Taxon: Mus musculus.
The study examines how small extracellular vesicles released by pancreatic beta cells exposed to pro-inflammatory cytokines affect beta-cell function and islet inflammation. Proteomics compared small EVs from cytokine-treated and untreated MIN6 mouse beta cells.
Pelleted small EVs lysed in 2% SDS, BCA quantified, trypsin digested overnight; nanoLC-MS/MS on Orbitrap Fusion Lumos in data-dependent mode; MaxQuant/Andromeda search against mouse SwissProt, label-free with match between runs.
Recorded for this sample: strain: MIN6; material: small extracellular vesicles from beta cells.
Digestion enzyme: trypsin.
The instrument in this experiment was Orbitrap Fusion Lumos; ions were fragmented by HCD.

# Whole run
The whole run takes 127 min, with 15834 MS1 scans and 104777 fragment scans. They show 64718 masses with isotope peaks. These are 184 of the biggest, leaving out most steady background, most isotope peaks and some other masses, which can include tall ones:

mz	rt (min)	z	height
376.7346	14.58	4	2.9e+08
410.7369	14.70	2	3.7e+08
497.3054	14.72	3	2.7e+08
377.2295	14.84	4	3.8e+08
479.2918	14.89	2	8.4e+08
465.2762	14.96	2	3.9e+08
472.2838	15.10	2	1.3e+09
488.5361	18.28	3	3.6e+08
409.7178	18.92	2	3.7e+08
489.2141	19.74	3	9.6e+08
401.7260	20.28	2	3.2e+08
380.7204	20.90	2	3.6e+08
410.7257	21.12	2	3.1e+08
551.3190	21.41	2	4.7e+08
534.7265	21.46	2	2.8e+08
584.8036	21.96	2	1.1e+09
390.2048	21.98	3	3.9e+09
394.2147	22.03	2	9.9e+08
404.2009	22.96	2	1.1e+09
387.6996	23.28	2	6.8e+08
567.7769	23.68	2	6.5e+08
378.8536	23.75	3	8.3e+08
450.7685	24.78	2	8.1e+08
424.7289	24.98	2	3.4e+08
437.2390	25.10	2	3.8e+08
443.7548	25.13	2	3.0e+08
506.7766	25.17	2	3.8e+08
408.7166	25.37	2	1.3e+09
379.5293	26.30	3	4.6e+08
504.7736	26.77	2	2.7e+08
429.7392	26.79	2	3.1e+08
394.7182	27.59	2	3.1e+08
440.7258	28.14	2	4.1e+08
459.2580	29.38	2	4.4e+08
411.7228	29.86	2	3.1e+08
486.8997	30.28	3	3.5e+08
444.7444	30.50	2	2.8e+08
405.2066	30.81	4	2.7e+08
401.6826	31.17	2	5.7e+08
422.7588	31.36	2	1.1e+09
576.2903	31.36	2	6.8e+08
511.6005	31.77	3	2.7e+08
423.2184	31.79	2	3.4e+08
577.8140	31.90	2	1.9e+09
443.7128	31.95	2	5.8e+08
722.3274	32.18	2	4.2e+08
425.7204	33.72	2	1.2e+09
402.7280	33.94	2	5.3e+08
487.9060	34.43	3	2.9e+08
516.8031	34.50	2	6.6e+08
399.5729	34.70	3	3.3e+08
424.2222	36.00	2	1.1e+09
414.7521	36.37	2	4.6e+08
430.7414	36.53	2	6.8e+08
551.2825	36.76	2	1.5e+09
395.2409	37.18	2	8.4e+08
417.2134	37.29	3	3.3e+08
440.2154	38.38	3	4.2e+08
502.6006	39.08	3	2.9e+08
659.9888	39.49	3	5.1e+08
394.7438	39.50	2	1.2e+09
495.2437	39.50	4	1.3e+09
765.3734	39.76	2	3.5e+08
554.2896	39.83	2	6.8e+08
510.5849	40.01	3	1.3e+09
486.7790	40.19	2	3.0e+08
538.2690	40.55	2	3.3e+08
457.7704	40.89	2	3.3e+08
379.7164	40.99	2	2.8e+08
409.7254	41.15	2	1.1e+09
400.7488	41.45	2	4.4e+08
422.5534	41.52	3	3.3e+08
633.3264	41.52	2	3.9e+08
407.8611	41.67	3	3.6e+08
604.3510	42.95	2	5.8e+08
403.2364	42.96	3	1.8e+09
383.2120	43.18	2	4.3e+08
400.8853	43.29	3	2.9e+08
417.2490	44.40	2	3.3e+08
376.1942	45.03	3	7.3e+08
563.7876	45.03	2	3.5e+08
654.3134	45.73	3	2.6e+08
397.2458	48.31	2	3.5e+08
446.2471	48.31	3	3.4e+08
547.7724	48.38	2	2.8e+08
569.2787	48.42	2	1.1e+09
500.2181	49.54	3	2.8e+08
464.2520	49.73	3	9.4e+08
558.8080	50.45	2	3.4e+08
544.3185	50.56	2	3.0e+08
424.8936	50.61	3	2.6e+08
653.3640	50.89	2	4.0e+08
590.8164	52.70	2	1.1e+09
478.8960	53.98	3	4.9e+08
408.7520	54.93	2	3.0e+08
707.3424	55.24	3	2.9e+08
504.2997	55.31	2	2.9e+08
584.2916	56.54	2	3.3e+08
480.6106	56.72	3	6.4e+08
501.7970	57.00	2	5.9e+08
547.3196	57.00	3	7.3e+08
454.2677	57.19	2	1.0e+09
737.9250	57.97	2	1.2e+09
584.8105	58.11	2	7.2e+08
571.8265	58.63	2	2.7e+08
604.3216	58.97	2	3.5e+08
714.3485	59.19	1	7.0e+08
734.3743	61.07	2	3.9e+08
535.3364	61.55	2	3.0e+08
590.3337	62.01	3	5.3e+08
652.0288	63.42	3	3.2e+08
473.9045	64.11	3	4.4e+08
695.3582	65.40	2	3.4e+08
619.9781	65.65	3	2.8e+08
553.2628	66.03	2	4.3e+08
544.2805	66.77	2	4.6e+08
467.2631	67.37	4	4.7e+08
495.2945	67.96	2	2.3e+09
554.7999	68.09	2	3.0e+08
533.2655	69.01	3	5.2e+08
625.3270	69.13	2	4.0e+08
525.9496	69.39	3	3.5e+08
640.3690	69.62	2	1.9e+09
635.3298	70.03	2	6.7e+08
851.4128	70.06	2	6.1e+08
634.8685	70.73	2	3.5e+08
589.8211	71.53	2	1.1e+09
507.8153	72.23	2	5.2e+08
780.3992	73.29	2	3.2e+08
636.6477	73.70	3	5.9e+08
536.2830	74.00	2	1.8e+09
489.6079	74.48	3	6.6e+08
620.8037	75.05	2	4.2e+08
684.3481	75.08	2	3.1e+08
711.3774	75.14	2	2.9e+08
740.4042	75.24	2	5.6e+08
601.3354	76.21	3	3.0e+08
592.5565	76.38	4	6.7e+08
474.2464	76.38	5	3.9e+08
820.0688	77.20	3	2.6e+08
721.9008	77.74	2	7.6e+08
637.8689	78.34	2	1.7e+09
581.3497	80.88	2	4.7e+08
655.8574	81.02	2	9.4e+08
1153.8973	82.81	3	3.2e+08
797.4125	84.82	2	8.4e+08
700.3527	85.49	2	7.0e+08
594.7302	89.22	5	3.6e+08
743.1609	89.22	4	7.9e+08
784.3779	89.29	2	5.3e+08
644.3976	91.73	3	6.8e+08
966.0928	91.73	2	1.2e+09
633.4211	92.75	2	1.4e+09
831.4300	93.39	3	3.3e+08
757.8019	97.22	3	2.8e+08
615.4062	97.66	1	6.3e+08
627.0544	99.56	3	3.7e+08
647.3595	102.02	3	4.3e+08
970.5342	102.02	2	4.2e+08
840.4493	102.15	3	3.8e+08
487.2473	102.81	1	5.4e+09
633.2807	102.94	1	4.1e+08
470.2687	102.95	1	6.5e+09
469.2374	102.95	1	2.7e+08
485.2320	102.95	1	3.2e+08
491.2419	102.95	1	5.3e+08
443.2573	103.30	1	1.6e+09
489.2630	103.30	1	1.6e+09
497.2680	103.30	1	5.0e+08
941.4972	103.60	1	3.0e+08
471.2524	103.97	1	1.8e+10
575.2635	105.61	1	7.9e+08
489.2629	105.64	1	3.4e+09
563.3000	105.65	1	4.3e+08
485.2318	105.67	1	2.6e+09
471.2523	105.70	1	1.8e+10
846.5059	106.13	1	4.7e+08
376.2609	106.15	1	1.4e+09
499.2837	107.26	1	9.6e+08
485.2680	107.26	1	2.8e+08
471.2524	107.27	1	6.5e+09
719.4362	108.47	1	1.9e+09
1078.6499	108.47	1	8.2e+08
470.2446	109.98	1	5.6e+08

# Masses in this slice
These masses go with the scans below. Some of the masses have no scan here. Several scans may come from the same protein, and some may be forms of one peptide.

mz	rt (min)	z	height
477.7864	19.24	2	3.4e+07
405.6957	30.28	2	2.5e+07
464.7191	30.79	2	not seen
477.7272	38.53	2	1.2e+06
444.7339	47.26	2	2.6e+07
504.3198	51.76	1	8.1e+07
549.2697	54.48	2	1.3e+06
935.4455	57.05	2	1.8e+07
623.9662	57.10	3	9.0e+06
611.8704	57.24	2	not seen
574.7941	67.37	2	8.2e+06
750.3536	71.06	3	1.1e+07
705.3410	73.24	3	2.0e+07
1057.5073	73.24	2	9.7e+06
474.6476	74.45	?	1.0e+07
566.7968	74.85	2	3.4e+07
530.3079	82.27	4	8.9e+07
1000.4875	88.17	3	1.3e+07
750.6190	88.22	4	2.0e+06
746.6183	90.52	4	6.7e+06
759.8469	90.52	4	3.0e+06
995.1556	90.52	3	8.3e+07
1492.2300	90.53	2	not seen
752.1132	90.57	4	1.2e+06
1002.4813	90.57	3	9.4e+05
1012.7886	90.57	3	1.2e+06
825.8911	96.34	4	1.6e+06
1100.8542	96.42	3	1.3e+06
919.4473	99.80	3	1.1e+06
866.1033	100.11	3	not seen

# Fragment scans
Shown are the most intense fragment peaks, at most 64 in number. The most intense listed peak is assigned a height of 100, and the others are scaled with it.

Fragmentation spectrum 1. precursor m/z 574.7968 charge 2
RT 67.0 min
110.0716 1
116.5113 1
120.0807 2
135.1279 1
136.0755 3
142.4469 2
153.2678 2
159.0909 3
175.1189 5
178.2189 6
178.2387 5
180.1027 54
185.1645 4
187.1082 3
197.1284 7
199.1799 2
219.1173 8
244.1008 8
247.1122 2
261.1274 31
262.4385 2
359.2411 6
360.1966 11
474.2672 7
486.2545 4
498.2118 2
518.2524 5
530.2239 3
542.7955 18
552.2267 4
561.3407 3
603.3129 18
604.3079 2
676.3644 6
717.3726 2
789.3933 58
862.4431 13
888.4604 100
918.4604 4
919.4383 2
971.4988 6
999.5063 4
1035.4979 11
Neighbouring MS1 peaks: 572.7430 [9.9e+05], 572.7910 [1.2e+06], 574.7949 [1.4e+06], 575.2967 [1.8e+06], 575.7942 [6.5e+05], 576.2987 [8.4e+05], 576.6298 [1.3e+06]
Labelled peaks:
159.0909,imm. W
175.1189,y1
197.1284,b2-CH4SO
219.1173,int. M(ox)V-CO
247.1122,int. M(ox)V
261.1274,b2
359.2411,y3
360.1966,b3
474.2672,y4
486.2545,y8-CH4SO++
518.2524,y8++
530.2239,int. VWED
542.7955,precursor-CH4SO++
603.3129,y5
789.3933,y6
888.4604,y7
971.4988,y8-CH4SO
1035.4979,y8
Shortlist:
1) IM(ox)VWEDLAR (very strong, 99%)
From: LOC72520 protein (LOC72520, Q811J2)

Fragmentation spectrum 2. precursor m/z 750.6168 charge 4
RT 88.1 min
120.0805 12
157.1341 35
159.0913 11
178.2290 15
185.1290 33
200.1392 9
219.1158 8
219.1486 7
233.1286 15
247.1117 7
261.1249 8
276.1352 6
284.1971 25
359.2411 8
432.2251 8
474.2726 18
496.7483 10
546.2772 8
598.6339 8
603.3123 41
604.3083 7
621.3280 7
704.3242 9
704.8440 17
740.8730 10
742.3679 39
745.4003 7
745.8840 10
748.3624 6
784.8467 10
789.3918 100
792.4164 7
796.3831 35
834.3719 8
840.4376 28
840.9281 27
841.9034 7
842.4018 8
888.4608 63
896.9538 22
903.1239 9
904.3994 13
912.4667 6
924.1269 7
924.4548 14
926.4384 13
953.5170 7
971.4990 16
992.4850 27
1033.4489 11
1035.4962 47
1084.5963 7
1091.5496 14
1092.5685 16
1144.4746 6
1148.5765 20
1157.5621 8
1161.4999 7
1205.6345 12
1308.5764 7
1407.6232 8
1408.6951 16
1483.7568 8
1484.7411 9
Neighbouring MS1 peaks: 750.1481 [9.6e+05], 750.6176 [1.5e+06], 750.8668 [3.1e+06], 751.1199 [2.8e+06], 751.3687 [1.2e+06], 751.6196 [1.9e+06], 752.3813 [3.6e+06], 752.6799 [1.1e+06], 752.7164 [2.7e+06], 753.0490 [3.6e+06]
Compared with scan 1, the neutral mass is about 1850.86 Da heavier. Recurring here: that scan's y3, y4, y5, y6, y7 and y8.
Labelled peaks:
120.0805,imm. F
157.1341,a2
159.0913,imm. W
185.1290,b2
219.1158,int. M(ox)V-CO
233.1286,int. PY-CO
247.1117,int. M(ox)V
261.1249,int. PY
276.1352,int. FQ
284.1971,b3
359.2411,y3
474.2726,y4
546.2772,int. IM(ox)VW
603.3123,y5
789.3918,y6
796.3831,b15++
888.4608,y7
926.4384,b17++
971.4990,y8-CH4SO
1035.4962,y8
1148.5765,y9
1408.6951,y11
Shortlist:
1) AIVFQEGPGSHPDQQPYIM(ox)VWEDLAR (strong, 90%)
From: LOC72520 protein (LOC72520, Q811J2)

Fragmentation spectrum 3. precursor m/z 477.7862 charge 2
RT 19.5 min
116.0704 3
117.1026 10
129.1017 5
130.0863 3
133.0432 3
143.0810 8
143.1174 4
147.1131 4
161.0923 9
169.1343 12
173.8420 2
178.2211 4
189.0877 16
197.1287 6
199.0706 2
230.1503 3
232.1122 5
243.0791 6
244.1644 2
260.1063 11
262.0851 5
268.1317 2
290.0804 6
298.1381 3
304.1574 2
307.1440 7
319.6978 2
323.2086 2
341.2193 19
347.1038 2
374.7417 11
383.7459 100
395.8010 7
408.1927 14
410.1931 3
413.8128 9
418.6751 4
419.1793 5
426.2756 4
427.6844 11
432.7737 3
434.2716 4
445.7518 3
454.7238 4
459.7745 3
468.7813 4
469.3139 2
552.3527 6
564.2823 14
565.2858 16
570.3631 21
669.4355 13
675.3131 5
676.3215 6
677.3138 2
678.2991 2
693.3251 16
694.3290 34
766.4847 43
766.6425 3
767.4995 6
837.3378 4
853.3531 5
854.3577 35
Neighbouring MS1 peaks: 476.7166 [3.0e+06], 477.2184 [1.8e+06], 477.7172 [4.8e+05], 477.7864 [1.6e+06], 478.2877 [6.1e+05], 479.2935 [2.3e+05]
Labelled peaks:
129.1017,y1-H2O
130.0863,y1-NH3
147.1131,y1
161.0923,a2
169.1343,int. PV-CO
189.0877,b2
197.1287,int. PV
230.1503,int. TK
244.1644,y2
268.1317,b3-H2O
323.2086,y3-H2O
341.2193,y3
374.7417,y7-H2O++
383.7459,y7++
426.2756,int. PVTK
434.2716,y8++
468.7813,precursor-H2O++
469.3139,y4
552.3527,y5-H2O
570.3631,y5
669.4355,y6
766.4847,y7
Shortlist:
1) STPVTKPPK (very strong, 99%)
From: LOC72520 protein (LOC72520, Q811J2)
Apparently also in the isolation window: VC(cam)EGVTC(cam)K (2+, m/z 476.72): b2 260.1063, y2 307.1440, y3 408.1927, y5 564.2823, y6 693.3251, y7 853.3531

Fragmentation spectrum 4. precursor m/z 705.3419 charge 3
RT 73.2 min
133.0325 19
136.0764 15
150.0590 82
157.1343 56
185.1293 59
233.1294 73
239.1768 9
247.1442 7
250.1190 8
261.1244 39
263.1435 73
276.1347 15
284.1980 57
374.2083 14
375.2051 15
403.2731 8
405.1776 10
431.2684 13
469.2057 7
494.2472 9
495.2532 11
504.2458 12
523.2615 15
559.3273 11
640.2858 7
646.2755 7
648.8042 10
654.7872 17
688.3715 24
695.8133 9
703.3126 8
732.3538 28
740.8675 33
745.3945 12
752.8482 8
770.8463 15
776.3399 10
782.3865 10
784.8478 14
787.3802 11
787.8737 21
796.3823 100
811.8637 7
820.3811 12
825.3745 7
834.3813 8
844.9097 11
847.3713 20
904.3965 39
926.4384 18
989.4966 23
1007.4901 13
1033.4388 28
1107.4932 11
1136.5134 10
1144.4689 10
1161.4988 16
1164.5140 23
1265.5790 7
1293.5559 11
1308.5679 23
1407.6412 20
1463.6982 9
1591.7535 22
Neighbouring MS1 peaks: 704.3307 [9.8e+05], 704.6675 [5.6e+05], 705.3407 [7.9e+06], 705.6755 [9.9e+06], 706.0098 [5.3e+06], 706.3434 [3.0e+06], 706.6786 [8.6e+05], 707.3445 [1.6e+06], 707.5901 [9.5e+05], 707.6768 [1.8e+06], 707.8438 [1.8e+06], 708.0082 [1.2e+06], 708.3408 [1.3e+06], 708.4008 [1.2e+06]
Compared with scan 2, this peptide measures about 885.43 Da lighter. Shared peaks include scan 2's b2, b3, b15++ and b17++. Moved by the same mass: scan 2's y8 to 150.0590 (y1 here), y9 to 263.1435 (y2 here), y11 to 523.2615 (y4 here).
Labelled peaks:
136.0764,imm. Y
150.0590,y1
157.1343,a2
185.1293,b2
233.1294,int. PY-CO
247.1442,int. VF
261.1244,int. PY
263.1435,y2
276.1347,int. FQ
284.1980,b3
374.2083,int. PYI
375.2051,int. VFQ
403.2731,a4
405.1776,int. FQE
431.2684,b4
469.2057,int. PDQQ
504.2458,int. VFQE
523.2615,y4
559.3273,b5
688.3715,b6
732.3538,b14++
745.3945,b7
787.3802,b15-H2O++
787.8737,b15-NH3++
796.3823,b15++
844.9097,b16++
926.4384,b17++
1463.6982,b14
1591.7535,b15
Shortlist:
1) AIVFQEGPGSHPDQQPYIM (very strong, 99%)
From: LOC72520 protein (LOC72520, Q811J2)

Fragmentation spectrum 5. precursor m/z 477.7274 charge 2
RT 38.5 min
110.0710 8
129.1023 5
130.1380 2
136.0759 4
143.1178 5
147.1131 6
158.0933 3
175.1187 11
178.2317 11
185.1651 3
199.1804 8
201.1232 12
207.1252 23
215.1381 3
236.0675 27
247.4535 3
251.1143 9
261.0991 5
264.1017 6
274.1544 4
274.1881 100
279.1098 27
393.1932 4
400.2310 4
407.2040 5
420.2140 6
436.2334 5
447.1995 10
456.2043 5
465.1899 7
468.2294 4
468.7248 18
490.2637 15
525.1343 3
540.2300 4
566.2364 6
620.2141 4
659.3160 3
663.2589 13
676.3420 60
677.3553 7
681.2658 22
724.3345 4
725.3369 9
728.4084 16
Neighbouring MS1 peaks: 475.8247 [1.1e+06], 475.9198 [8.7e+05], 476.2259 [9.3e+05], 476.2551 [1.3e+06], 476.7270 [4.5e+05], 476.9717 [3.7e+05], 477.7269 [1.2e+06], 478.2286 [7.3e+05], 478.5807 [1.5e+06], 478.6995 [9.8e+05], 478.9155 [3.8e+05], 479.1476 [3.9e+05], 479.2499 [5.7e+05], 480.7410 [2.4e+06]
Labelled peaks:
110.0710,imm. H
158.0933,y1-NH3
175.1187,y1
251.1143,a2
261.0991,b2-H2O
274.1881,y2
279.1098,b2
407.2040,y6++
465.1899,b3
468.7248,precursor-H2O++
490.2637,y4
566.2364,b4
659.3160,y5-NH3
663.2589,b5-H2O
676.3420,y5
681.2658,b5
Shortlist:
1) (+26)-DHWTDVR (strong, 85%)
From: LOC72520 protein (LOC72520, Q811J2)

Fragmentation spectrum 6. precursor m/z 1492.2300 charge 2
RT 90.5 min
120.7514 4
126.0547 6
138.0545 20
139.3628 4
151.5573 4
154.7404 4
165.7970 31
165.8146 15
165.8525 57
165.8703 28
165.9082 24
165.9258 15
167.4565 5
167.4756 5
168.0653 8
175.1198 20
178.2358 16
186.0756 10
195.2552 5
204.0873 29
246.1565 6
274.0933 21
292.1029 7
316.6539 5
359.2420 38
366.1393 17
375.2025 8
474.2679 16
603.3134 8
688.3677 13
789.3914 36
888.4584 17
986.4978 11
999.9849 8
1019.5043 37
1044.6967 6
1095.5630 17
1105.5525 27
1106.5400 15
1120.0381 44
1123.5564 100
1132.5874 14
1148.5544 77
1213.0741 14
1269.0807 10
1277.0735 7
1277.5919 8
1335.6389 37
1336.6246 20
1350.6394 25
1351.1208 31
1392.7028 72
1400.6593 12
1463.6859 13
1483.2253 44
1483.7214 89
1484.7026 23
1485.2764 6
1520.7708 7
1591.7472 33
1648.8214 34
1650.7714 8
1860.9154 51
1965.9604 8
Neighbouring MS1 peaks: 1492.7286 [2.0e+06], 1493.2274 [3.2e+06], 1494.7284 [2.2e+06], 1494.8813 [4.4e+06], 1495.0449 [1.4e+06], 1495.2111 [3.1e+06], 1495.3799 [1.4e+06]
Compared with scan 2, this peptide measures about 15.99 Da lighter. The peaks in common include that scan's y3, y4, y5, y6 and y7. Moved by the same mass: scan 2's y8 to 1019.5043, y9 to 1132.5874, y11 to 1392.7028.
Labelled peaks:
175.1198,y1
246.1565,y2
359.2420,y3
375.2025,int. VFQ
474.2679,y4
603.3134,y5
688.3677,b6
789.3914,y6
888.4584,y7
986.4978,b10
1019.5043,y8
1095.5630,a11
1105.5525,b11-H2O
1106.5400,b11-NH3
1120.0381,y19++
1123.5564,b11
1132.5874,y9
1148.5544,y20++
1213.0741,y21++
1335.6389,b13
1350.6394,y23++
1392.7028,y11
1463.6859,b14
1483.2253,precursor-H2O++
1483.7214,precursor-NH3++
1520.7708,y12
1591.7472,b15
1648.8214,y13
1860.9154,y15
Shortlist:
1) AIVFQEGPGSHPDQQPYIMVWEDLAR (very strong, 99%)
From: LOC72520 protein (LOC72520, Q811J2)

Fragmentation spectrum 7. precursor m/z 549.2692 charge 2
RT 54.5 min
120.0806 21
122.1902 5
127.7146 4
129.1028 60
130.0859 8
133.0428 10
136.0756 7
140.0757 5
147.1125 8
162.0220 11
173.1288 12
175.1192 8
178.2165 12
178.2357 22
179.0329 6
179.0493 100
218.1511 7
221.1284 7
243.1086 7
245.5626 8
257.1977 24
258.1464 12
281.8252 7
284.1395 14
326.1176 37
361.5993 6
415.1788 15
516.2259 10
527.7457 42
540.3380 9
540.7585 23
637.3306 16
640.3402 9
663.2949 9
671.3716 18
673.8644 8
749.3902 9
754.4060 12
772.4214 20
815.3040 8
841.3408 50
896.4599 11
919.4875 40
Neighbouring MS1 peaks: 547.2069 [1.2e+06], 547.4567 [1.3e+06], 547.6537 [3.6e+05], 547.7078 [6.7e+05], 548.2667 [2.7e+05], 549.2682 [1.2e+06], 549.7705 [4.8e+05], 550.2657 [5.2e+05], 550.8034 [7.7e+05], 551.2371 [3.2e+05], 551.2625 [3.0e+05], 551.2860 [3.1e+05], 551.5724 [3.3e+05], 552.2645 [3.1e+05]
Labelled peaks:
120.0806,imm. F
133.0428,imm. C(cam)
179.0493,y1
257.1977,b2
284.1395,int. PW
326.1176,y2
415.1788,int. PWM
516.2259,int. PWMT
540.7585,precursor-NH3++
663.2949,int. PWMTF
671.3716,b5
754.4060,b6-H2O
772.4214,b6
841.3408,y6
919.4875,b7
Shortlist:
1) KKPWMTFC(cam) (very strong, 99%)
From: LOC72520 protein (LOC72520, Q811J2)

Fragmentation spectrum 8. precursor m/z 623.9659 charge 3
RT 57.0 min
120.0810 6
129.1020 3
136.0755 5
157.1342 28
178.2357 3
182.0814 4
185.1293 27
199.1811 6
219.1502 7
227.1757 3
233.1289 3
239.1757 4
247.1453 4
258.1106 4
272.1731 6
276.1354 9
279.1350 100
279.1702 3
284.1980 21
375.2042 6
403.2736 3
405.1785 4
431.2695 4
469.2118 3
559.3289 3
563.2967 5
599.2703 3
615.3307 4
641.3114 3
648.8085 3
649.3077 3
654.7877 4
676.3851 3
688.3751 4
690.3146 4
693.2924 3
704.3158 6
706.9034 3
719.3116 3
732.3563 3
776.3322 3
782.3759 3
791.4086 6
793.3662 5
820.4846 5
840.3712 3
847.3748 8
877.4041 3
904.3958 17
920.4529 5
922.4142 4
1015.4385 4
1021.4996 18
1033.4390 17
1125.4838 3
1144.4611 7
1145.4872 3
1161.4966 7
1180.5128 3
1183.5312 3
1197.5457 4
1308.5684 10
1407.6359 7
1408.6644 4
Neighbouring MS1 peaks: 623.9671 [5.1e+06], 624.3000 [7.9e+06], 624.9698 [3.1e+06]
Against scan 4, this peptide measures about 244.13 Da lighter. Shared peaks include that scan's b2, b3, b4, b5, b6 and b14++. Shifted by that mass: that scan's y4 to 279.1350 (y2 here).
Labelled peaks:
120.0810,imm. F
136.0755,imm. Y
157.1342,a2
182.0814,y1
185.1293,b2
219.1502,int. VF-CO
247.1453,int. VF
258.1106,int. QE
276.1354,int. FQ
279.1350,y2
284.1980,b3
375.2042,int. VFQ
403.2736,a4
405.1785,int. FQE
431.2695,b4
559.3289,b5
688.3751,b6
732.3563,b14++
1125.4838,y10
Shortlist:
1) AIVFQEGPGSHPDQQPY (very strong, 99%)
From: LOC72520 protein (LOC72520, Q811J2)

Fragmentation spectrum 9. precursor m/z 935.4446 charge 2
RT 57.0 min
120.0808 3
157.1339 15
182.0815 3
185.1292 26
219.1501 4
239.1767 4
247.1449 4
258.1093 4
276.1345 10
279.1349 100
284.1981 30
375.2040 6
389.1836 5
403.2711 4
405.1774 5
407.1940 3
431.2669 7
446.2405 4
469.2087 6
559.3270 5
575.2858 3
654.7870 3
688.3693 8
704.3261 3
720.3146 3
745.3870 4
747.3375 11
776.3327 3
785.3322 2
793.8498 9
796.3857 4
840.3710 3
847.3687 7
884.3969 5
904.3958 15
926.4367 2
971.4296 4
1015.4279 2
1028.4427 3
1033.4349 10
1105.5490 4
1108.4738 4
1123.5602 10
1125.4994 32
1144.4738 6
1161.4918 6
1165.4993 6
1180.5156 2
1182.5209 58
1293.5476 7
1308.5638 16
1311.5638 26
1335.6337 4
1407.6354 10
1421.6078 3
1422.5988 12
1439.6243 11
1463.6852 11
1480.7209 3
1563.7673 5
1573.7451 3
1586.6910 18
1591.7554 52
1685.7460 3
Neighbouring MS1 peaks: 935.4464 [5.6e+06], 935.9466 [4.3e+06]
The same neutral mass as scan 8, in a different charge state and at about the same time. Recurring here: scan 8's b2, b3, b4, b5, b6, y1, y2 and y10.
Labelled peaks:
120.0808,imm. F
157.1339,a2
182.0815,y1
185.1292,b2
219.1501,int. VF-CO
247.1449,int. VF
258.1093,int. QE
276.1345,int. FQ
279.1349,y2
284.1981,b3
375.2040,int. VFQ
389.1836,y3-H2O
403.2711,a4
405.1774,int. FQE
407.1940,y3
431.2669,b4
469.2087,int. PDQQ
559.3270,b5
688.3693,b6
720.3146,y13++
745.3870,b7
747.3375,y6
785.3322,y14-NH3++
793.8498,y14++
796.3857,b15++
884.3969,y7
926.4367,precursor-H2O++
971.4296,y8
1028.4427,y9
1105.5490,b11-H2O
1108.4738,y10-NH3
1123.5602,b11
1125.4994,y10
1165.4993,y11-NH3
1182.5209,y11
1293.5476,y12-H2O
1311.5638,y12
1335.6337,b13
1421.6078,y13-H2O
1422.5988,y13-NH3
1439.6243,y13
1463.6852,b14
1563.7673,a15
1573.7451,b15-H2O
1586.6910,y14
1591.7554,b15
Shortlist:
1) AIVFQEGPGSHPDQQPY (very strong, 99%)
From: LOC72520 protein (LOC72520, Q811J2)

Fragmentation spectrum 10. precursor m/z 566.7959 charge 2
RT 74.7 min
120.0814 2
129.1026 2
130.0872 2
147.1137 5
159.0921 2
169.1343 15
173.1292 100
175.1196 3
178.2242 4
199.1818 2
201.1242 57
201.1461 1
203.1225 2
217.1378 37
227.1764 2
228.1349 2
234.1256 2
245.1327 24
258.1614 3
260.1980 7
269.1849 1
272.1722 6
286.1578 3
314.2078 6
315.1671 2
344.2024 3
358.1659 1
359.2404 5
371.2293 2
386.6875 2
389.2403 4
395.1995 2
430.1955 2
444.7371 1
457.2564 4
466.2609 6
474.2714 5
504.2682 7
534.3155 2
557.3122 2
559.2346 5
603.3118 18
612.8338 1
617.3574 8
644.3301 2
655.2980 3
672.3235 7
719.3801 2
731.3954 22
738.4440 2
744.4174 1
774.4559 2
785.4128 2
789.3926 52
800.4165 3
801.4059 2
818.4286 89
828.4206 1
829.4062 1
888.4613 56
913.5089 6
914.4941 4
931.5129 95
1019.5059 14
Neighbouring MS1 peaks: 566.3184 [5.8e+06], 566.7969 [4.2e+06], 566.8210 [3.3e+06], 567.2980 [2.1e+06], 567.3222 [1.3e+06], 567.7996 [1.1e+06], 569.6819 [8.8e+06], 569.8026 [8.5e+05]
Compared with scan 1, this peptide measures about 16.00 Da lighter. Recurring here: that scan's y1, y3, y4, y5, y6 and y7. Moved by the same mass: that scan's b2 to 245.1327, b3 to 344.2024, y8 to 1019.5059.
Labelled peaks:
159.0921,imm. W
175.1196,y1
217.1378,a2
245.1327,b2
344.2024,b3
359.2404,y3
386.6875,y6-NH3++
395.1995,y6++
444.7371,y7++
474.2714,y4
603.3118,y5
789.3926,y6
888.4613,y7
1019.5059,y8
Shortlist:
1) IMVWEDLAR (very strong, 99%)
From: LOC72520 protein (LOC72520, Q811J2)

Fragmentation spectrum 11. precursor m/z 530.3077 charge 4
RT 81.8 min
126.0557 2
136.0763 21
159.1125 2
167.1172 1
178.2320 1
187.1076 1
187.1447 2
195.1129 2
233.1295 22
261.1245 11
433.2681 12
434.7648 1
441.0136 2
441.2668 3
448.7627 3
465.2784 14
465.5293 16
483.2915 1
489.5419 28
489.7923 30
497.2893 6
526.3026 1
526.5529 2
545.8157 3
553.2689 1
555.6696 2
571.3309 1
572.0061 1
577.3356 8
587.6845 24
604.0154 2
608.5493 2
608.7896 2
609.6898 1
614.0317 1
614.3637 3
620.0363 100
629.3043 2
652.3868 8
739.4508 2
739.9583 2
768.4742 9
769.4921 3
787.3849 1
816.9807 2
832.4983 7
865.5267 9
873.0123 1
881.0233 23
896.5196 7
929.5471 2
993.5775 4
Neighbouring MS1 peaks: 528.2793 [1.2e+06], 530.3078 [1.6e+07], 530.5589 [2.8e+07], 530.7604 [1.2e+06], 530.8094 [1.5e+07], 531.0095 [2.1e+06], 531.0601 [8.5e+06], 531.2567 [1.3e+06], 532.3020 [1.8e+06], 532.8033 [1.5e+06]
Labelled peaks:
136.0763,imm. Y
167.1172,int. PP-CO
195.1129,int. PP
233.1295,a2
261.1245,b2
433.2681,y8++
441.0136,y15++++
441.2668,y15++++ iso1
465.2784,y16++++
465.5293,y16++++ iso1
489.5419,y17++++
489.7923,y17++++ iso1
587.6845,y15+++
620.0363,y16+++
652.3868,y17+++
739.4508,y13++
739.9583,y13++ iso1
768.4742,y7
832.4983,y14++
865.5267,y8
881.0233,y15++
929.5471,y16++
Shortlist:
1) YPPPWVRPFLPPLRPGTK (strong, 90%)
From: LOC72520 protein (LOC72520, Q811J2)

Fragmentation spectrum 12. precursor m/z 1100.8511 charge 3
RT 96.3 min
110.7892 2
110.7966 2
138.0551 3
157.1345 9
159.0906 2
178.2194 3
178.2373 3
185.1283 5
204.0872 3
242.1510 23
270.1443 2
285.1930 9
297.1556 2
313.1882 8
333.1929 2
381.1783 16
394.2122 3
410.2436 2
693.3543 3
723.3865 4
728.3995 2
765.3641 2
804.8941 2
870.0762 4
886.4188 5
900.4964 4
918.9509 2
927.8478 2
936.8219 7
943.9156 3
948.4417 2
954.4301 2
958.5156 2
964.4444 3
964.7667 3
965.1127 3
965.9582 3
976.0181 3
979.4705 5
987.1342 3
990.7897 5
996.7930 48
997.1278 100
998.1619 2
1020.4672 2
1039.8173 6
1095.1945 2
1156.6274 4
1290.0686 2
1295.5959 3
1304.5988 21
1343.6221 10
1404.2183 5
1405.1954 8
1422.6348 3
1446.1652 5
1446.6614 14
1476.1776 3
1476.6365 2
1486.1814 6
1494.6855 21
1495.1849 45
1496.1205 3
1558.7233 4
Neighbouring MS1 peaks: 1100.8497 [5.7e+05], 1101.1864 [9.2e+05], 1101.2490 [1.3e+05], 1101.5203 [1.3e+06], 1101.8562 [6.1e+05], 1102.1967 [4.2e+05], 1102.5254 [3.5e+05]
Labelled peaks: no assignments
Shortlist: none found

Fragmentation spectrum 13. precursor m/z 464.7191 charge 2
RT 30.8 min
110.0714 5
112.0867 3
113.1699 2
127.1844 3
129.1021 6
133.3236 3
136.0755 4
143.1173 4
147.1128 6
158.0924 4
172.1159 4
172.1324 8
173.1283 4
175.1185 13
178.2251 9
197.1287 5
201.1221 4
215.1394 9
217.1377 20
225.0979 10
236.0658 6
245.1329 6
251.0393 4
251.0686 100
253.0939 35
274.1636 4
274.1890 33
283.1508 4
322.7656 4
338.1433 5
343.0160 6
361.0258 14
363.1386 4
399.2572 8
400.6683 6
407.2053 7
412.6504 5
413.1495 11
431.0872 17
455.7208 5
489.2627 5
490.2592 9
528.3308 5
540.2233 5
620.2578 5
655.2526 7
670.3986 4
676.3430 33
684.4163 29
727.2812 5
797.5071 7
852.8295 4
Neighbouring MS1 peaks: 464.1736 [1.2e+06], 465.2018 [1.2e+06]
Against scan 5, this peptide measures about 26.02 Da lighter. Recurring here: scan 5's y1, y2, y4, y5 and y6++. Moved by the same mass: that scan's b2 to 253.0939, b4 to 540.2233, b5 to 655.2526.
Labelled peaks:
110.0714,imm. H
112.0867,imm. R-NH3
158.0924,y1-NH3
175.1185,y1
225.0979,a2
253.0939,b2
274.1890,y2
407.2053,y6++
455.7208,precursor-H2O++
490.2592,y4
540.2233,b4
655.2526,b5
676.3430,y5
Shortlist:
1) DHWTDVR (very strong, 99%)
From: LOC72520 protein (LOC72520, Q811J2)

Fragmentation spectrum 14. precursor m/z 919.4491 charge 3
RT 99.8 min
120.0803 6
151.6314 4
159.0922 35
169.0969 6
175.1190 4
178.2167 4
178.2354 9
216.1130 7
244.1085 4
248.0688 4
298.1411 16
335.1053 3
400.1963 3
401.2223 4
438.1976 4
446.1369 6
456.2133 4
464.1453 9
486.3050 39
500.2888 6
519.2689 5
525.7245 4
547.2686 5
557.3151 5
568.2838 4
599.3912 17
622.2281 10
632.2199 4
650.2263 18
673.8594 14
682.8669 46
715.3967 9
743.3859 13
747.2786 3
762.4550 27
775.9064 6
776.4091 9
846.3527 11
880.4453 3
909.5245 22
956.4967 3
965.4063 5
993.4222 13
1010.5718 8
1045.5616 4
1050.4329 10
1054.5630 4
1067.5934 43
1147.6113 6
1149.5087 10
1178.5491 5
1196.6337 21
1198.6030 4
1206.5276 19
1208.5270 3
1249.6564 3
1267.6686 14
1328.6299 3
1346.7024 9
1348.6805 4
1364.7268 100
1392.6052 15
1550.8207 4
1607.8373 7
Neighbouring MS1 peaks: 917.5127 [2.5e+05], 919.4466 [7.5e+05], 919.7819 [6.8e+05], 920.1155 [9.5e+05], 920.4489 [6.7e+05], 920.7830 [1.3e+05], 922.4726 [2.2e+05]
Labelled peaks:
120.0803,imm. F
159.0922,imm. W
169.0969,int. PA
175.1190,y1
216.1130,int. GW-CO
244.1085,int. GW
248.0688,b2
298.1411,int. PAE
335.1053,b3
400.1963,int. GVGW
401.2223,int. PVFG
446.1369,b4-H2O
456.2133,int. PAEGT
464.1453,b4
486.3050,y4
500.2888,int. PVFGV
599.3912,y5
622.2281,a5
632.2199,b5-H2O
650.2263,b5
673.8594,y12-H2O++
682.8669,y12++
747.2786,b6
762.4550,y6
775.9064,y13++
776.4091,y13++ iso1
846.3527,b7
909.5245,y7
993.4222,b8
1010.5718,y8
1050.4329,b9
1067.5934,y9
1149.5087,b10
1196.6337,y10
1206.5276,b11
1249.6564,y11-H2O
1267.6686,y11
1346.7024,y12-H2O
1364.7268,y12
1392.6052,b12
1550.8207,y13
1607.8373,y14
Shortlist:
1) C(cam)SSEWPVFGVGWPAEGTFYLPTIR (very strong, 99%)
From: LOC72520 protein (LOC72520, Q811J2)

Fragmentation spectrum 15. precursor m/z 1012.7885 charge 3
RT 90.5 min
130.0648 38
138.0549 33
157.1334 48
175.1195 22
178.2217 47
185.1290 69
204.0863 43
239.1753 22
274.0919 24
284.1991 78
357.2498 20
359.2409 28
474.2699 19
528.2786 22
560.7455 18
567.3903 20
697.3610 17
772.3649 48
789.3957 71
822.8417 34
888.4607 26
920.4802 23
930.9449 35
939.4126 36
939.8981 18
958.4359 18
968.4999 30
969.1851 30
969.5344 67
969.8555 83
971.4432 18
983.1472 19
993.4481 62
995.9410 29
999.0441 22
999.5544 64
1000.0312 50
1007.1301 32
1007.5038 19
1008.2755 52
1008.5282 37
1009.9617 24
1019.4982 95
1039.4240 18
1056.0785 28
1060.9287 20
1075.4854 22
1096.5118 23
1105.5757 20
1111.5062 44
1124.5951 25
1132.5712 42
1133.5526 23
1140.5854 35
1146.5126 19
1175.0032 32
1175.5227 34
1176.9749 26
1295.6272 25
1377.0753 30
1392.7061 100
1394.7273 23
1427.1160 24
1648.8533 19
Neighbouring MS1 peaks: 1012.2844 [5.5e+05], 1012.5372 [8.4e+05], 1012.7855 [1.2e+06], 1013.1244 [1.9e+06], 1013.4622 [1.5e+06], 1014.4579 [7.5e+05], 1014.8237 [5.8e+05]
Relative to scan 6, this peptide measures about 52.90 Da heavier. Shared peaks include that scan's y1, y3, y4, y6, y7, y8, y9 and y11. Moved by the same mass, divided by the ion's charge: scan 6's y23++ to 1377.0753.
Labelled peaks:
157.1334,a2
175.1195,y1
185.1290,b2
284.1991,b3
359.2409,y3
474.2699,y4
772.3649,y6-NH3
789.3957,y6
822.8417,b15++
888.4607,y7
930.9449,y15++
1007.1301,precursor-NH3+++
1019.4982,y8
1039.4240,b10
1111.5062,y19-NH3++
1132.5712,y9
1295.6272,y10
1377.0753,y23++
1392.7061,y11
Shortlist:
1) AIVFQEGPGSHPDQQPYIMVWEDLAR with an iron(III) ion in place of three protons (+52.911 Da); the site is not settled (strong, 90%)
From: LOC72520 protein (LOC72520, Q811J2)

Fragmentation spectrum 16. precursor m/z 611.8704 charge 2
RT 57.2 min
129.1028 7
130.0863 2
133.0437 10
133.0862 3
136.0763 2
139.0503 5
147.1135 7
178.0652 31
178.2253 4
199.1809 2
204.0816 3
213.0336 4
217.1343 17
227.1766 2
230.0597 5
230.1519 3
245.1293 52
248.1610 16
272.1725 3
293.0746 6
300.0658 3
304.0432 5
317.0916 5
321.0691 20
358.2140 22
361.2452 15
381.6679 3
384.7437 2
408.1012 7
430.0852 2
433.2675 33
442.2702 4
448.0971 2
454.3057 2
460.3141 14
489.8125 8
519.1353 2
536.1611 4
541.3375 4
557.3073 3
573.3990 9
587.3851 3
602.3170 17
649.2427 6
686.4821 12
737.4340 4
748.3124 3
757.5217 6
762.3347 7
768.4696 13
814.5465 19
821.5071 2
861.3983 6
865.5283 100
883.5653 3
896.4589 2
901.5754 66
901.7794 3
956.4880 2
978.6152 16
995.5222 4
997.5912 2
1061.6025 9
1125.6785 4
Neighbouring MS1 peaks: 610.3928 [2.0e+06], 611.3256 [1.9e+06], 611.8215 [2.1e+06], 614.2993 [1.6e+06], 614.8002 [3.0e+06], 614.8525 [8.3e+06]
Compared with scan 11, the neutral mass is about 895.48 Da lighter. The peaks in common include scan 11's y7, y8 and y8++.
Labelled peaks:
129.1028,y1-H2O
130.0863,y1-NH3
147.1135,y1
217.1343,a2
230.1519,y2-H2O
245.1293,b2
248.1610,y2
358.2140,b3
384.7437,y7++
433.2675,y8++
489.8125,y9++
768.4696,y7
821.5071,b7
865.5283,y8
978.6152,y9
1125.6785,y10
Shortlist:
1) PFLPPLRPGTK (very strong, 99%)
From: LOC72520 protein (LOC72520, Q811J2)

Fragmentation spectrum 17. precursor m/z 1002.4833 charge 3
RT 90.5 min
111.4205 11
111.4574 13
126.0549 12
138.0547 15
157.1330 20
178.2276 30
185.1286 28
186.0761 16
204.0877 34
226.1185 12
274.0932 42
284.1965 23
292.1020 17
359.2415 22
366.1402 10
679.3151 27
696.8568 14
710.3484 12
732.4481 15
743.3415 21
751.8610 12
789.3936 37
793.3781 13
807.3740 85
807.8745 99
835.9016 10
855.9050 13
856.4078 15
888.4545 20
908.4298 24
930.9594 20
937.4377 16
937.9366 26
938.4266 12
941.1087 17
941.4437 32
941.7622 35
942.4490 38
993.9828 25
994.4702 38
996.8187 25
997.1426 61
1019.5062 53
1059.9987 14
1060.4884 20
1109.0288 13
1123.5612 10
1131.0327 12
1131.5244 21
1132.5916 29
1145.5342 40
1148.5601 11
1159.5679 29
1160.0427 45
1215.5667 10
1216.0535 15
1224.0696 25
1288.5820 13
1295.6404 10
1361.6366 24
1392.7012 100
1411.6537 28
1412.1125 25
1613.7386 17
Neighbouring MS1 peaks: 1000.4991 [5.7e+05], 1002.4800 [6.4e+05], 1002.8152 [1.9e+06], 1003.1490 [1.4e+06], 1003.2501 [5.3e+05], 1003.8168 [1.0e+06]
Against scan 6, the neutral mass is about 21.98 Da heavier. Shared peaks include that scan's y3, y6, y7, y8, y9, y11 and y20++. Moved by the same mass, divided by the ion's charge: scan 6's b6 to 710.3484, b11 to 1145.5342, b15 to 1613.7386, y21++ to 1224.0696, y23++ to 1361.6366.
Labelled peaks:
157.1330,a2
185.1286,b2
226.1185,int. QP
284.1965,b3
359.2415,y3
679.3151,b13++
696.8568,y11++
710.3484,b6
743.3415,b14++
789.3936,y6
807.3740,b15++
807.8745,b15++ iso1
855.9050,b16++
856.4078,b16++ iso1
888.4545,y7
930.9594,y15++
937.4377,b17++
937.9366,b17++ iso1
941.1087,y24+++
941.4437,y24+++ iso1
993.9828,b18++
996.8187,precursor-NH3+++
1019.5062,y8
1109.0288,b20++
1132.5916,y9
1145.5342,b11
1148.5601,y20++
1215.5667,y21-NH3++
1224.0696,y21++
1295.6404,y10
1361.6366,y23++
1392.7012,y11
1613.7386,b15
Shortlist:
1) AIVFQEGPGSHPDQQPYIMVWEDLAR, carrying a sodium ion in place of a proton (+21.982 Da) at an undetermined site (strong, 90%)
From: LOC72520 protein (LOC72520, Q811J2)

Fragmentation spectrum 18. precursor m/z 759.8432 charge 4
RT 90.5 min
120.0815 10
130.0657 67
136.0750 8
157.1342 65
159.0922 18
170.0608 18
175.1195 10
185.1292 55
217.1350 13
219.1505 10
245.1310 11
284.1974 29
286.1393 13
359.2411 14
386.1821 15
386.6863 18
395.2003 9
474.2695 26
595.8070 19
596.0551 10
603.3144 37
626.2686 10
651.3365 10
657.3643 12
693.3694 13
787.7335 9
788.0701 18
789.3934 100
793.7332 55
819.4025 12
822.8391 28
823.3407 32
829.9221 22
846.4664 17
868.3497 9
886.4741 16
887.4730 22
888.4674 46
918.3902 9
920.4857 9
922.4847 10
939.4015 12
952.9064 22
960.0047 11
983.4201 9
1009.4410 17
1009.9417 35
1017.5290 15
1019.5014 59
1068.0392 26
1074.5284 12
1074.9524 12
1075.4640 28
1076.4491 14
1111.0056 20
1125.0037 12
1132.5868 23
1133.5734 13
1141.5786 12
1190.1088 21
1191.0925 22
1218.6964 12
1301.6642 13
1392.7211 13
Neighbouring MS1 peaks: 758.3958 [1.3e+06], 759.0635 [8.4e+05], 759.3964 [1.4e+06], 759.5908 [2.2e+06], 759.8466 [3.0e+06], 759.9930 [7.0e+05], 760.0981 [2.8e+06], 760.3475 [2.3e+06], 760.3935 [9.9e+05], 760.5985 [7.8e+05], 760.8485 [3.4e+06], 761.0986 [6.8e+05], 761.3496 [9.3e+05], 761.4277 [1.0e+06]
Labelled peaks:
120.0815,imm. F
136.0750,imm. Y
157.1342,a2
159.0922,imm. W
175.1195,y1
185.1292,b2
245.1310,int. IM
284.1974,b3
359.2411,y3
386.6863,y6-NH3++
395.2003,y6++
474.2695,y4
603.3144,y5
789.3934,y6
822.8391,b15++
823.3407,b15++ iso1
888.4674,y7
918.3902,y23+++
952.9064,b17++
1009.4410,b18++
1009.9417,b18++ iso1
1019.5014,y8
1074.9524,b19++
1132.5868,y9
1392.7211,y11
Shortlist:
1) AIVFQEGPGSHPDQQPYIMVWEDLAR and an iron(III) ion in place of three protons (+52.911 Da), position not fixed by the fragments (weak, 40%)
From: LOC72520 protein (LOC72520, Q811J2), if the peptide is right

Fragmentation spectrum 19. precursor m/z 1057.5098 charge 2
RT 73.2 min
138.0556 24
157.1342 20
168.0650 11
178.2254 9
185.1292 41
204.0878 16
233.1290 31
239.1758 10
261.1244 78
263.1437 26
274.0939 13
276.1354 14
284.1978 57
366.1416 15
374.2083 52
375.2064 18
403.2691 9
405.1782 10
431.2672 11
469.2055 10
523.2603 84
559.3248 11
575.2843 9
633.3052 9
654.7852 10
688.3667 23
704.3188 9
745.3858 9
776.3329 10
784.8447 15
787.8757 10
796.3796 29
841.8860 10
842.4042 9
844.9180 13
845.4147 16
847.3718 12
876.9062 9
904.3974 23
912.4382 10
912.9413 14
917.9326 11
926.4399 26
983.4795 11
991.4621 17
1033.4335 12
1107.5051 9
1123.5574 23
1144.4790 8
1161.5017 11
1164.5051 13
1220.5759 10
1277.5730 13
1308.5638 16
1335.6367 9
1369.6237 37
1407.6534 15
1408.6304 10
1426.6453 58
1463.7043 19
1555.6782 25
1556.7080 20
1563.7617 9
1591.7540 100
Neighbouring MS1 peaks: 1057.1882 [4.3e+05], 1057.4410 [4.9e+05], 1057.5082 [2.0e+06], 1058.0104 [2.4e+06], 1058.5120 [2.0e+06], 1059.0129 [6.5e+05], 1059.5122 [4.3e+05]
Same neutral mass as scan 4, at another charge and at about the same time. Shared peaks include that scan's b6, b7, b14, b15, b15++, b17++, y2 and y4.
Labelled peaks:
157.1342,a2
185.1292,b2
233.1290,int. PY-CO
261.1244,int. PY
263.1437,y2
276.1354,int. FQ
284.1978,b3
374.2083,int. PYI
375.2064,int. VFQ
403.2691,a4
405.1782,int. FQE
431.2672,b4
469.2055,int. PDQQ
523.2603,y4
559.3248,b5
688.3667,b6
745.3858,b7
787.8757,b15-NH3++
796.3796,b15++
917.9326,b17-NH3++
926.4399,b17++
991.4621,y8
1123.5574,b11
1335.6367,b13
1369.6237,y12
1408.6304,y13-H2O
1426.6453,y13
1463.7043,b14
1555.6782,y14
1563.7617,a15
1591.7540,b15
Shortlist:
1) AIVFQEGPGSHPDQQPYIM (very strong, 99%)
From: LOC72520 protein (LOC72520, Q811J2)

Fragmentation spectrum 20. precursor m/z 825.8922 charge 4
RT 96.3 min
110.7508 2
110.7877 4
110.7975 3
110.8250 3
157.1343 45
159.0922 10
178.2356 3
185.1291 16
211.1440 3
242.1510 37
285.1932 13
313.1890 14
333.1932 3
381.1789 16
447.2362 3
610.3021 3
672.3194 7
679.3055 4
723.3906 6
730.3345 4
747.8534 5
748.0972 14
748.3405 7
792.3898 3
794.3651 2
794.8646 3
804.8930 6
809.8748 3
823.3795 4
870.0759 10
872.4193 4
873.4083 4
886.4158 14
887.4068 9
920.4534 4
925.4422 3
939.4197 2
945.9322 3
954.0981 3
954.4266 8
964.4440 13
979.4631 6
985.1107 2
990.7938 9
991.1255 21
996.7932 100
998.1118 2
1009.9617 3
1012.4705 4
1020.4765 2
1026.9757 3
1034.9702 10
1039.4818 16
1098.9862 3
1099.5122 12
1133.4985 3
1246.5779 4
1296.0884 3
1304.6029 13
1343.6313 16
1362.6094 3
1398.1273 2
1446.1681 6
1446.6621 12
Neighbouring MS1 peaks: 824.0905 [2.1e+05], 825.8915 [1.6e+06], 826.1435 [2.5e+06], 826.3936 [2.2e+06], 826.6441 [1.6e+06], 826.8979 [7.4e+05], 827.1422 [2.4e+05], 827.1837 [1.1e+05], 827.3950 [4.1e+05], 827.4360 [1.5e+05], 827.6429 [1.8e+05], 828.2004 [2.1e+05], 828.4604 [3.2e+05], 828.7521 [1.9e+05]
Labelled peaks: no assignments
Shortlist: none found

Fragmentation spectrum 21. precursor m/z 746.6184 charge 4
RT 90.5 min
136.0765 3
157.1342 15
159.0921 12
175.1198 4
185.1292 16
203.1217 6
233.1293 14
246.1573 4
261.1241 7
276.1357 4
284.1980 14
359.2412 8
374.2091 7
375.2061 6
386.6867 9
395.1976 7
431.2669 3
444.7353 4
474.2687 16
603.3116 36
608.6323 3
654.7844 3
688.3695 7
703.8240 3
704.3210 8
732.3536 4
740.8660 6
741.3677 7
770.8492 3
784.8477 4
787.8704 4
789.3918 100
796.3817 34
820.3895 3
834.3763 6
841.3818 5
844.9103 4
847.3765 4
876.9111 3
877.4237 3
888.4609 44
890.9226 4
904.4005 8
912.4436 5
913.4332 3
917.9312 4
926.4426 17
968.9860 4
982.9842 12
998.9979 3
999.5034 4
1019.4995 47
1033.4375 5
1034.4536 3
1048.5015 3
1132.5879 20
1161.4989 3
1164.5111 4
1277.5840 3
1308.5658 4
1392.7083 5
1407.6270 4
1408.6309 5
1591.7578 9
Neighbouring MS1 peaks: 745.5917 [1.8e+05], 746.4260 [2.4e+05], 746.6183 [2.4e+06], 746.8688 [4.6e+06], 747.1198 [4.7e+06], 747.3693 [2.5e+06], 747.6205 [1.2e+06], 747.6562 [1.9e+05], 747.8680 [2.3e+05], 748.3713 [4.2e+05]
The same neutral mass as scan 6, at another charge and at about the same time. Shared peaks include scan 6's y3, y4, y5, y6, y7, y8, y9 and y11.
Labelled peaks:
136.0765,imm. Y
157.1342,a2
159.0921,imm. W
175.1198,y1
185.1292,b2
233.1293,int. PY-CO
246.1573,y2
261.1241,int. PY
276.1357,int. FQ
284.1980,b3
359.2412,y3
374.2091,int. PYI
375.2061,int. VFQ
386.6867,y6-NH3++
395.1976,y6++
431.2669,b4
444.7353,y7++
474.2687,y4
603.3116,y5
688.3695,b6
732.3536,b14++
787.8704,b15-NH3++
789.3918,y6
796.3817,b15++
844.9103,b16++
888.4609,y7
917.9312,b17-NH3++
926.4426,b17++
982.9842,b18++
1019.4995,y8
1048.5015,b19++
1132.5879,y9
1392.7083,y11
1591.7578,b15
Shortlist:
1) AIVFQEGPGSHPDQQPYIMVWEDLAR (very strong, 99%)
From: LOC72520 protein (LOC72520, Q811J2)

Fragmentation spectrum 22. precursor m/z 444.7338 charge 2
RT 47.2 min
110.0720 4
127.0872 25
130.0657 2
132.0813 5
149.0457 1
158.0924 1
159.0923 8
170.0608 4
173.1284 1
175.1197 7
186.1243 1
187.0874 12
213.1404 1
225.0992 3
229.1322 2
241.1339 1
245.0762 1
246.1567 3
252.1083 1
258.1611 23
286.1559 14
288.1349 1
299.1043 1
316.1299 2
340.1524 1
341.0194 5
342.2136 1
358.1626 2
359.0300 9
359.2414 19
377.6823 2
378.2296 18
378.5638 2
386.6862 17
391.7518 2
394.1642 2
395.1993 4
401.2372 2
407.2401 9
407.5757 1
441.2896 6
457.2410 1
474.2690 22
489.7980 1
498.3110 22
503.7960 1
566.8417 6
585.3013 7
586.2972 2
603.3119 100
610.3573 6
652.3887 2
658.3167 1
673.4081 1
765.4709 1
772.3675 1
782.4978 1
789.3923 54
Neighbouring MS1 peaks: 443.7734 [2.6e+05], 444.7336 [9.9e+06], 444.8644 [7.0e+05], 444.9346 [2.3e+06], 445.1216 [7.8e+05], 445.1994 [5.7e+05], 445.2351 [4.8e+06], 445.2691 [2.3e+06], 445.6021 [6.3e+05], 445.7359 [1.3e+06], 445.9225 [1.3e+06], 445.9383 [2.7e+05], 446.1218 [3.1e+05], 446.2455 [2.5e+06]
Compared with scan 10, this peptide measures about 244.12 Da lighter. Shared peaks include scan 10's y1, y3, y4, y5, y6 and y6++.
Labelled peaks:
158.0924,y1-NH3
159.0923,imm. W
175.1197,y1
229.1322,y2-NH3
245.0762,int. ED
246.1567,y2
258.1611,a2
286.1559,b2
288.1349,int. WE-CO
316.1299,int. WE
340.1524,int. EDL-H2O
342.2136,y3-NH3
358.1626,int. EDL
359.2414,y3
386.6862,y6-NH3++
395.1993,y6++
457.2410,y4-NH3
474.2690,y4
585.3013,y5-H2O
603.3119,y5
772.3675,y6-NH3
789.3923,y6
Shortlist:
1) VWEDLAR (very strong, 99%)
From: LOC72520 protein (LOC72520, Q811J2)

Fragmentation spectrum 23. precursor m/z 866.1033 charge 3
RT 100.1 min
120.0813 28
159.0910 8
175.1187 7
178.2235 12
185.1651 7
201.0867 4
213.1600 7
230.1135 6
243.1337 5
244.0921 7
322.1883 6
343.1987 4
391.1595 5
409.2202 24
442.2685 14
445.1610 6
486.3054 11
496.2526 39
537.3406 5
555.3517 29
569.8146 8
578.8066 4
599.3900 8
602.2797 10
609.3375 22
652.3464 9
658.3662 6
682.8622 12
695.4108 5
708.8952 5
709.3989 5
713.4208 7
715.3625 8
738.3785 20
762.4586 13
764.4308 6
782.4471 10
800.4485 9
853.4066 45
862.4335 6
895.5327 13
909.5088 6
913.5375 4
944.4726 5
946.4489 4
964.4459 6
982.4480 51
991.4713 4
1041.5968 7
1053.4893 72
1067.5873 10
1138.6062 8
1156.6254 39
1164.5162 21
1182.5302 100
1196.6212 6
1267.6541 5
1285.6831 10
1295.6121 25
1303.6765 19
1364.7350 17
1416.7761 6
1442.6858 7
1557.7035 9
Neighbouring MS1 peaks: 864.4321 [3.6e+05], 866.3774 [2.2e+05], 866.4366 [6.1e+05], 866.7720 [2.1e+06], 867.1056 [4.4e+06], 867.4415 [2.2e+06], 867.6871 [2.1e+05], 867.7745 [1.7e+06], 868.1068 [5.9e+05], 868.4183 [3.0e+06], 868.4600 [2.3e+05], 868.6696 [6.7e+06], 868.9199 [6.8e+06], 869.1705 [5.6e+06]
Against scan 14, this peptide measures about 160.04 Da lighter. Shared peaks include that scan's y5, y6, y7, y9, y10, y11, y12 and y12++.
Labelled peaks:
120.0813,imm. F
159.0910,imm. W
175.1187,y1
486.3054,y4
599.3900,y5
682.8622,y12++
762.4586,y6
909.5088,y7
1067.5873,y9
1196.6212,y10
1267.6541,y11
1364.7350,y12
Shortlist:
1) SSEWPVFGVGWPAEGTFYLPTIR (strong, 90%)
From: LOC72520 protein (LOC72520, Q811J2)

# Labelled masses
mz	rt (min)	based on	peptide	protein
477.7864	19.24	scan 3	STPVTKPPK	LOC72520 protein (Q811J2)
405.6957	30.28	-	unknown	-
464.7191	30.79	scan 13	DHWTDVR	LOC72520 protein (Q811J2)
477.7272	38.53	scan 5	(+26)-DHWTDVR	LOC72520 protein (Q811J2)
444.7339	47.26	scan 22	VWEDLAR	LOC72520 protein (Q811J2)
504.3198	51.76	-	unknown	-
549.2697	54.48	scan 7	KKPWMTFC(cam)	LOC72520 protein (Q811J2)
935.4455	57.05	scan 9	AIVFQEGPGSHPDQQPY	LOC72520 protein (Q811J2)
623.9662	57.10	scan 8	AIVFQEGPGSHPDQQPY	LOC72520 protein (Q811J2)
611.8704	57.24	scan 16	PFLPPLRPGTK	LOC72520 protein (Q811J2)
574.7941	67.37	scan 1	IM(ox)VWEDLAR	LOC72520 protein (Q811J2)
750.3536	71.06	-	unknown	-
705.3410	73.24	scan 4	AIVFQEGPGSHPDQQPYIM	LOC72520 protein (Q811J2)
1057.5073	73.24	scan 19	AIVFQEGPGSHPDQQPYIM	LOC72520 protein (Q811J2)
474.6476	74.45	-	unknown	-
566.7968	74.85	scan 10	IMVWEDLAR	LOC72520 protein (Q811J2)
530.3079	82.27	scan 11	YPPPWVRPFLPPLRPGTK	LOC72520 protein (Q811J2)
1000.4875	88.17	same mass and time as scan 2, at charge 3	AIVFQEGPGSHPDQQPYIM(ox)VWEDLAR	LOC72520 protein (Q811J2)
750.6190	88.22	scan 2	AIVFQEGPGSHPDQQPYIM(ox)VWEDLAR	LOC72520 protein (Q811J2)
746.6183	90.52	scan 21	AIVFQEGPGSHPDQQPYIMVWEDLAR	LOC72520 protein (Q811J2)
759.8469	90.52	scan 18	AIVFQEGPGSHPDQQPYIMVWEDLAR with an iron(III) ion in place of three protons (+52.911 Da); the site is not settled (only a guess)	LOC72520 protein (Q811J2), if the peptide is right
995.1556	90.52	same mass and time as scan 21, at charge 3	AIVFQEGPGSHPDQQPYIMVWEDLAR	LOC72520 protein (Q811J2)
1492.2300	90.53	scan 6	AIVFQEGPGSHPDQQPYIMVWEDLAR	LOC72520 protein (Q811J2)
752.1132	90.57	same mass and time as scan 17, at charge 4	AIVFQEGPGSHPDQQPYIMVWEDLAR with a sodium ion in place of a proton (+21.982 Da); the site is not settled	LOC72520 protein (Q811J2)
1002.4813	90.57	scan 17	AIVFQEGPGSHPDQQPYIMVWEDLAR, carrying a sodium ion in place of a proton (+21.982 Da) at an undetermined site	LOC72520 protein (Q811J2)
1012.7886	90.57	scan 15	AIVFQEGPGSHPDQQPYIMVWEDLAR and an iron(III) ion in place of three protons (+52.911 Da), position not fixed by the fragments	LOC72520 protein (Q811J2)
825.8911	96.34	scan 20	unknown	-
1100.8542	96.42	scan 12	unknown	-
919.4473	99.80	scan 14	C(cam)SSEWPVFGVGWPAEGTFYLPTIR	LOC72520 protein (Q811J2)
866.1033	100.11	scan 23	SSEWPVFGVGWPAEGTFYLPTIR	LOC72520 protein (Q811J2)

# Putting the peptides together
- Scans 1, 2, 3, 4, 5, 6, 7, 8, 9, 10, 11, 13, 14, 15, 16, 17, 19, 21, 22 and 23: 12 peptides of LOC72520 protein (LOC72520, Q811J2). These scans cover residues 63-69, 81-111, 115-158 and 182-190 of its 496 residues. Scan 18 may belong here too.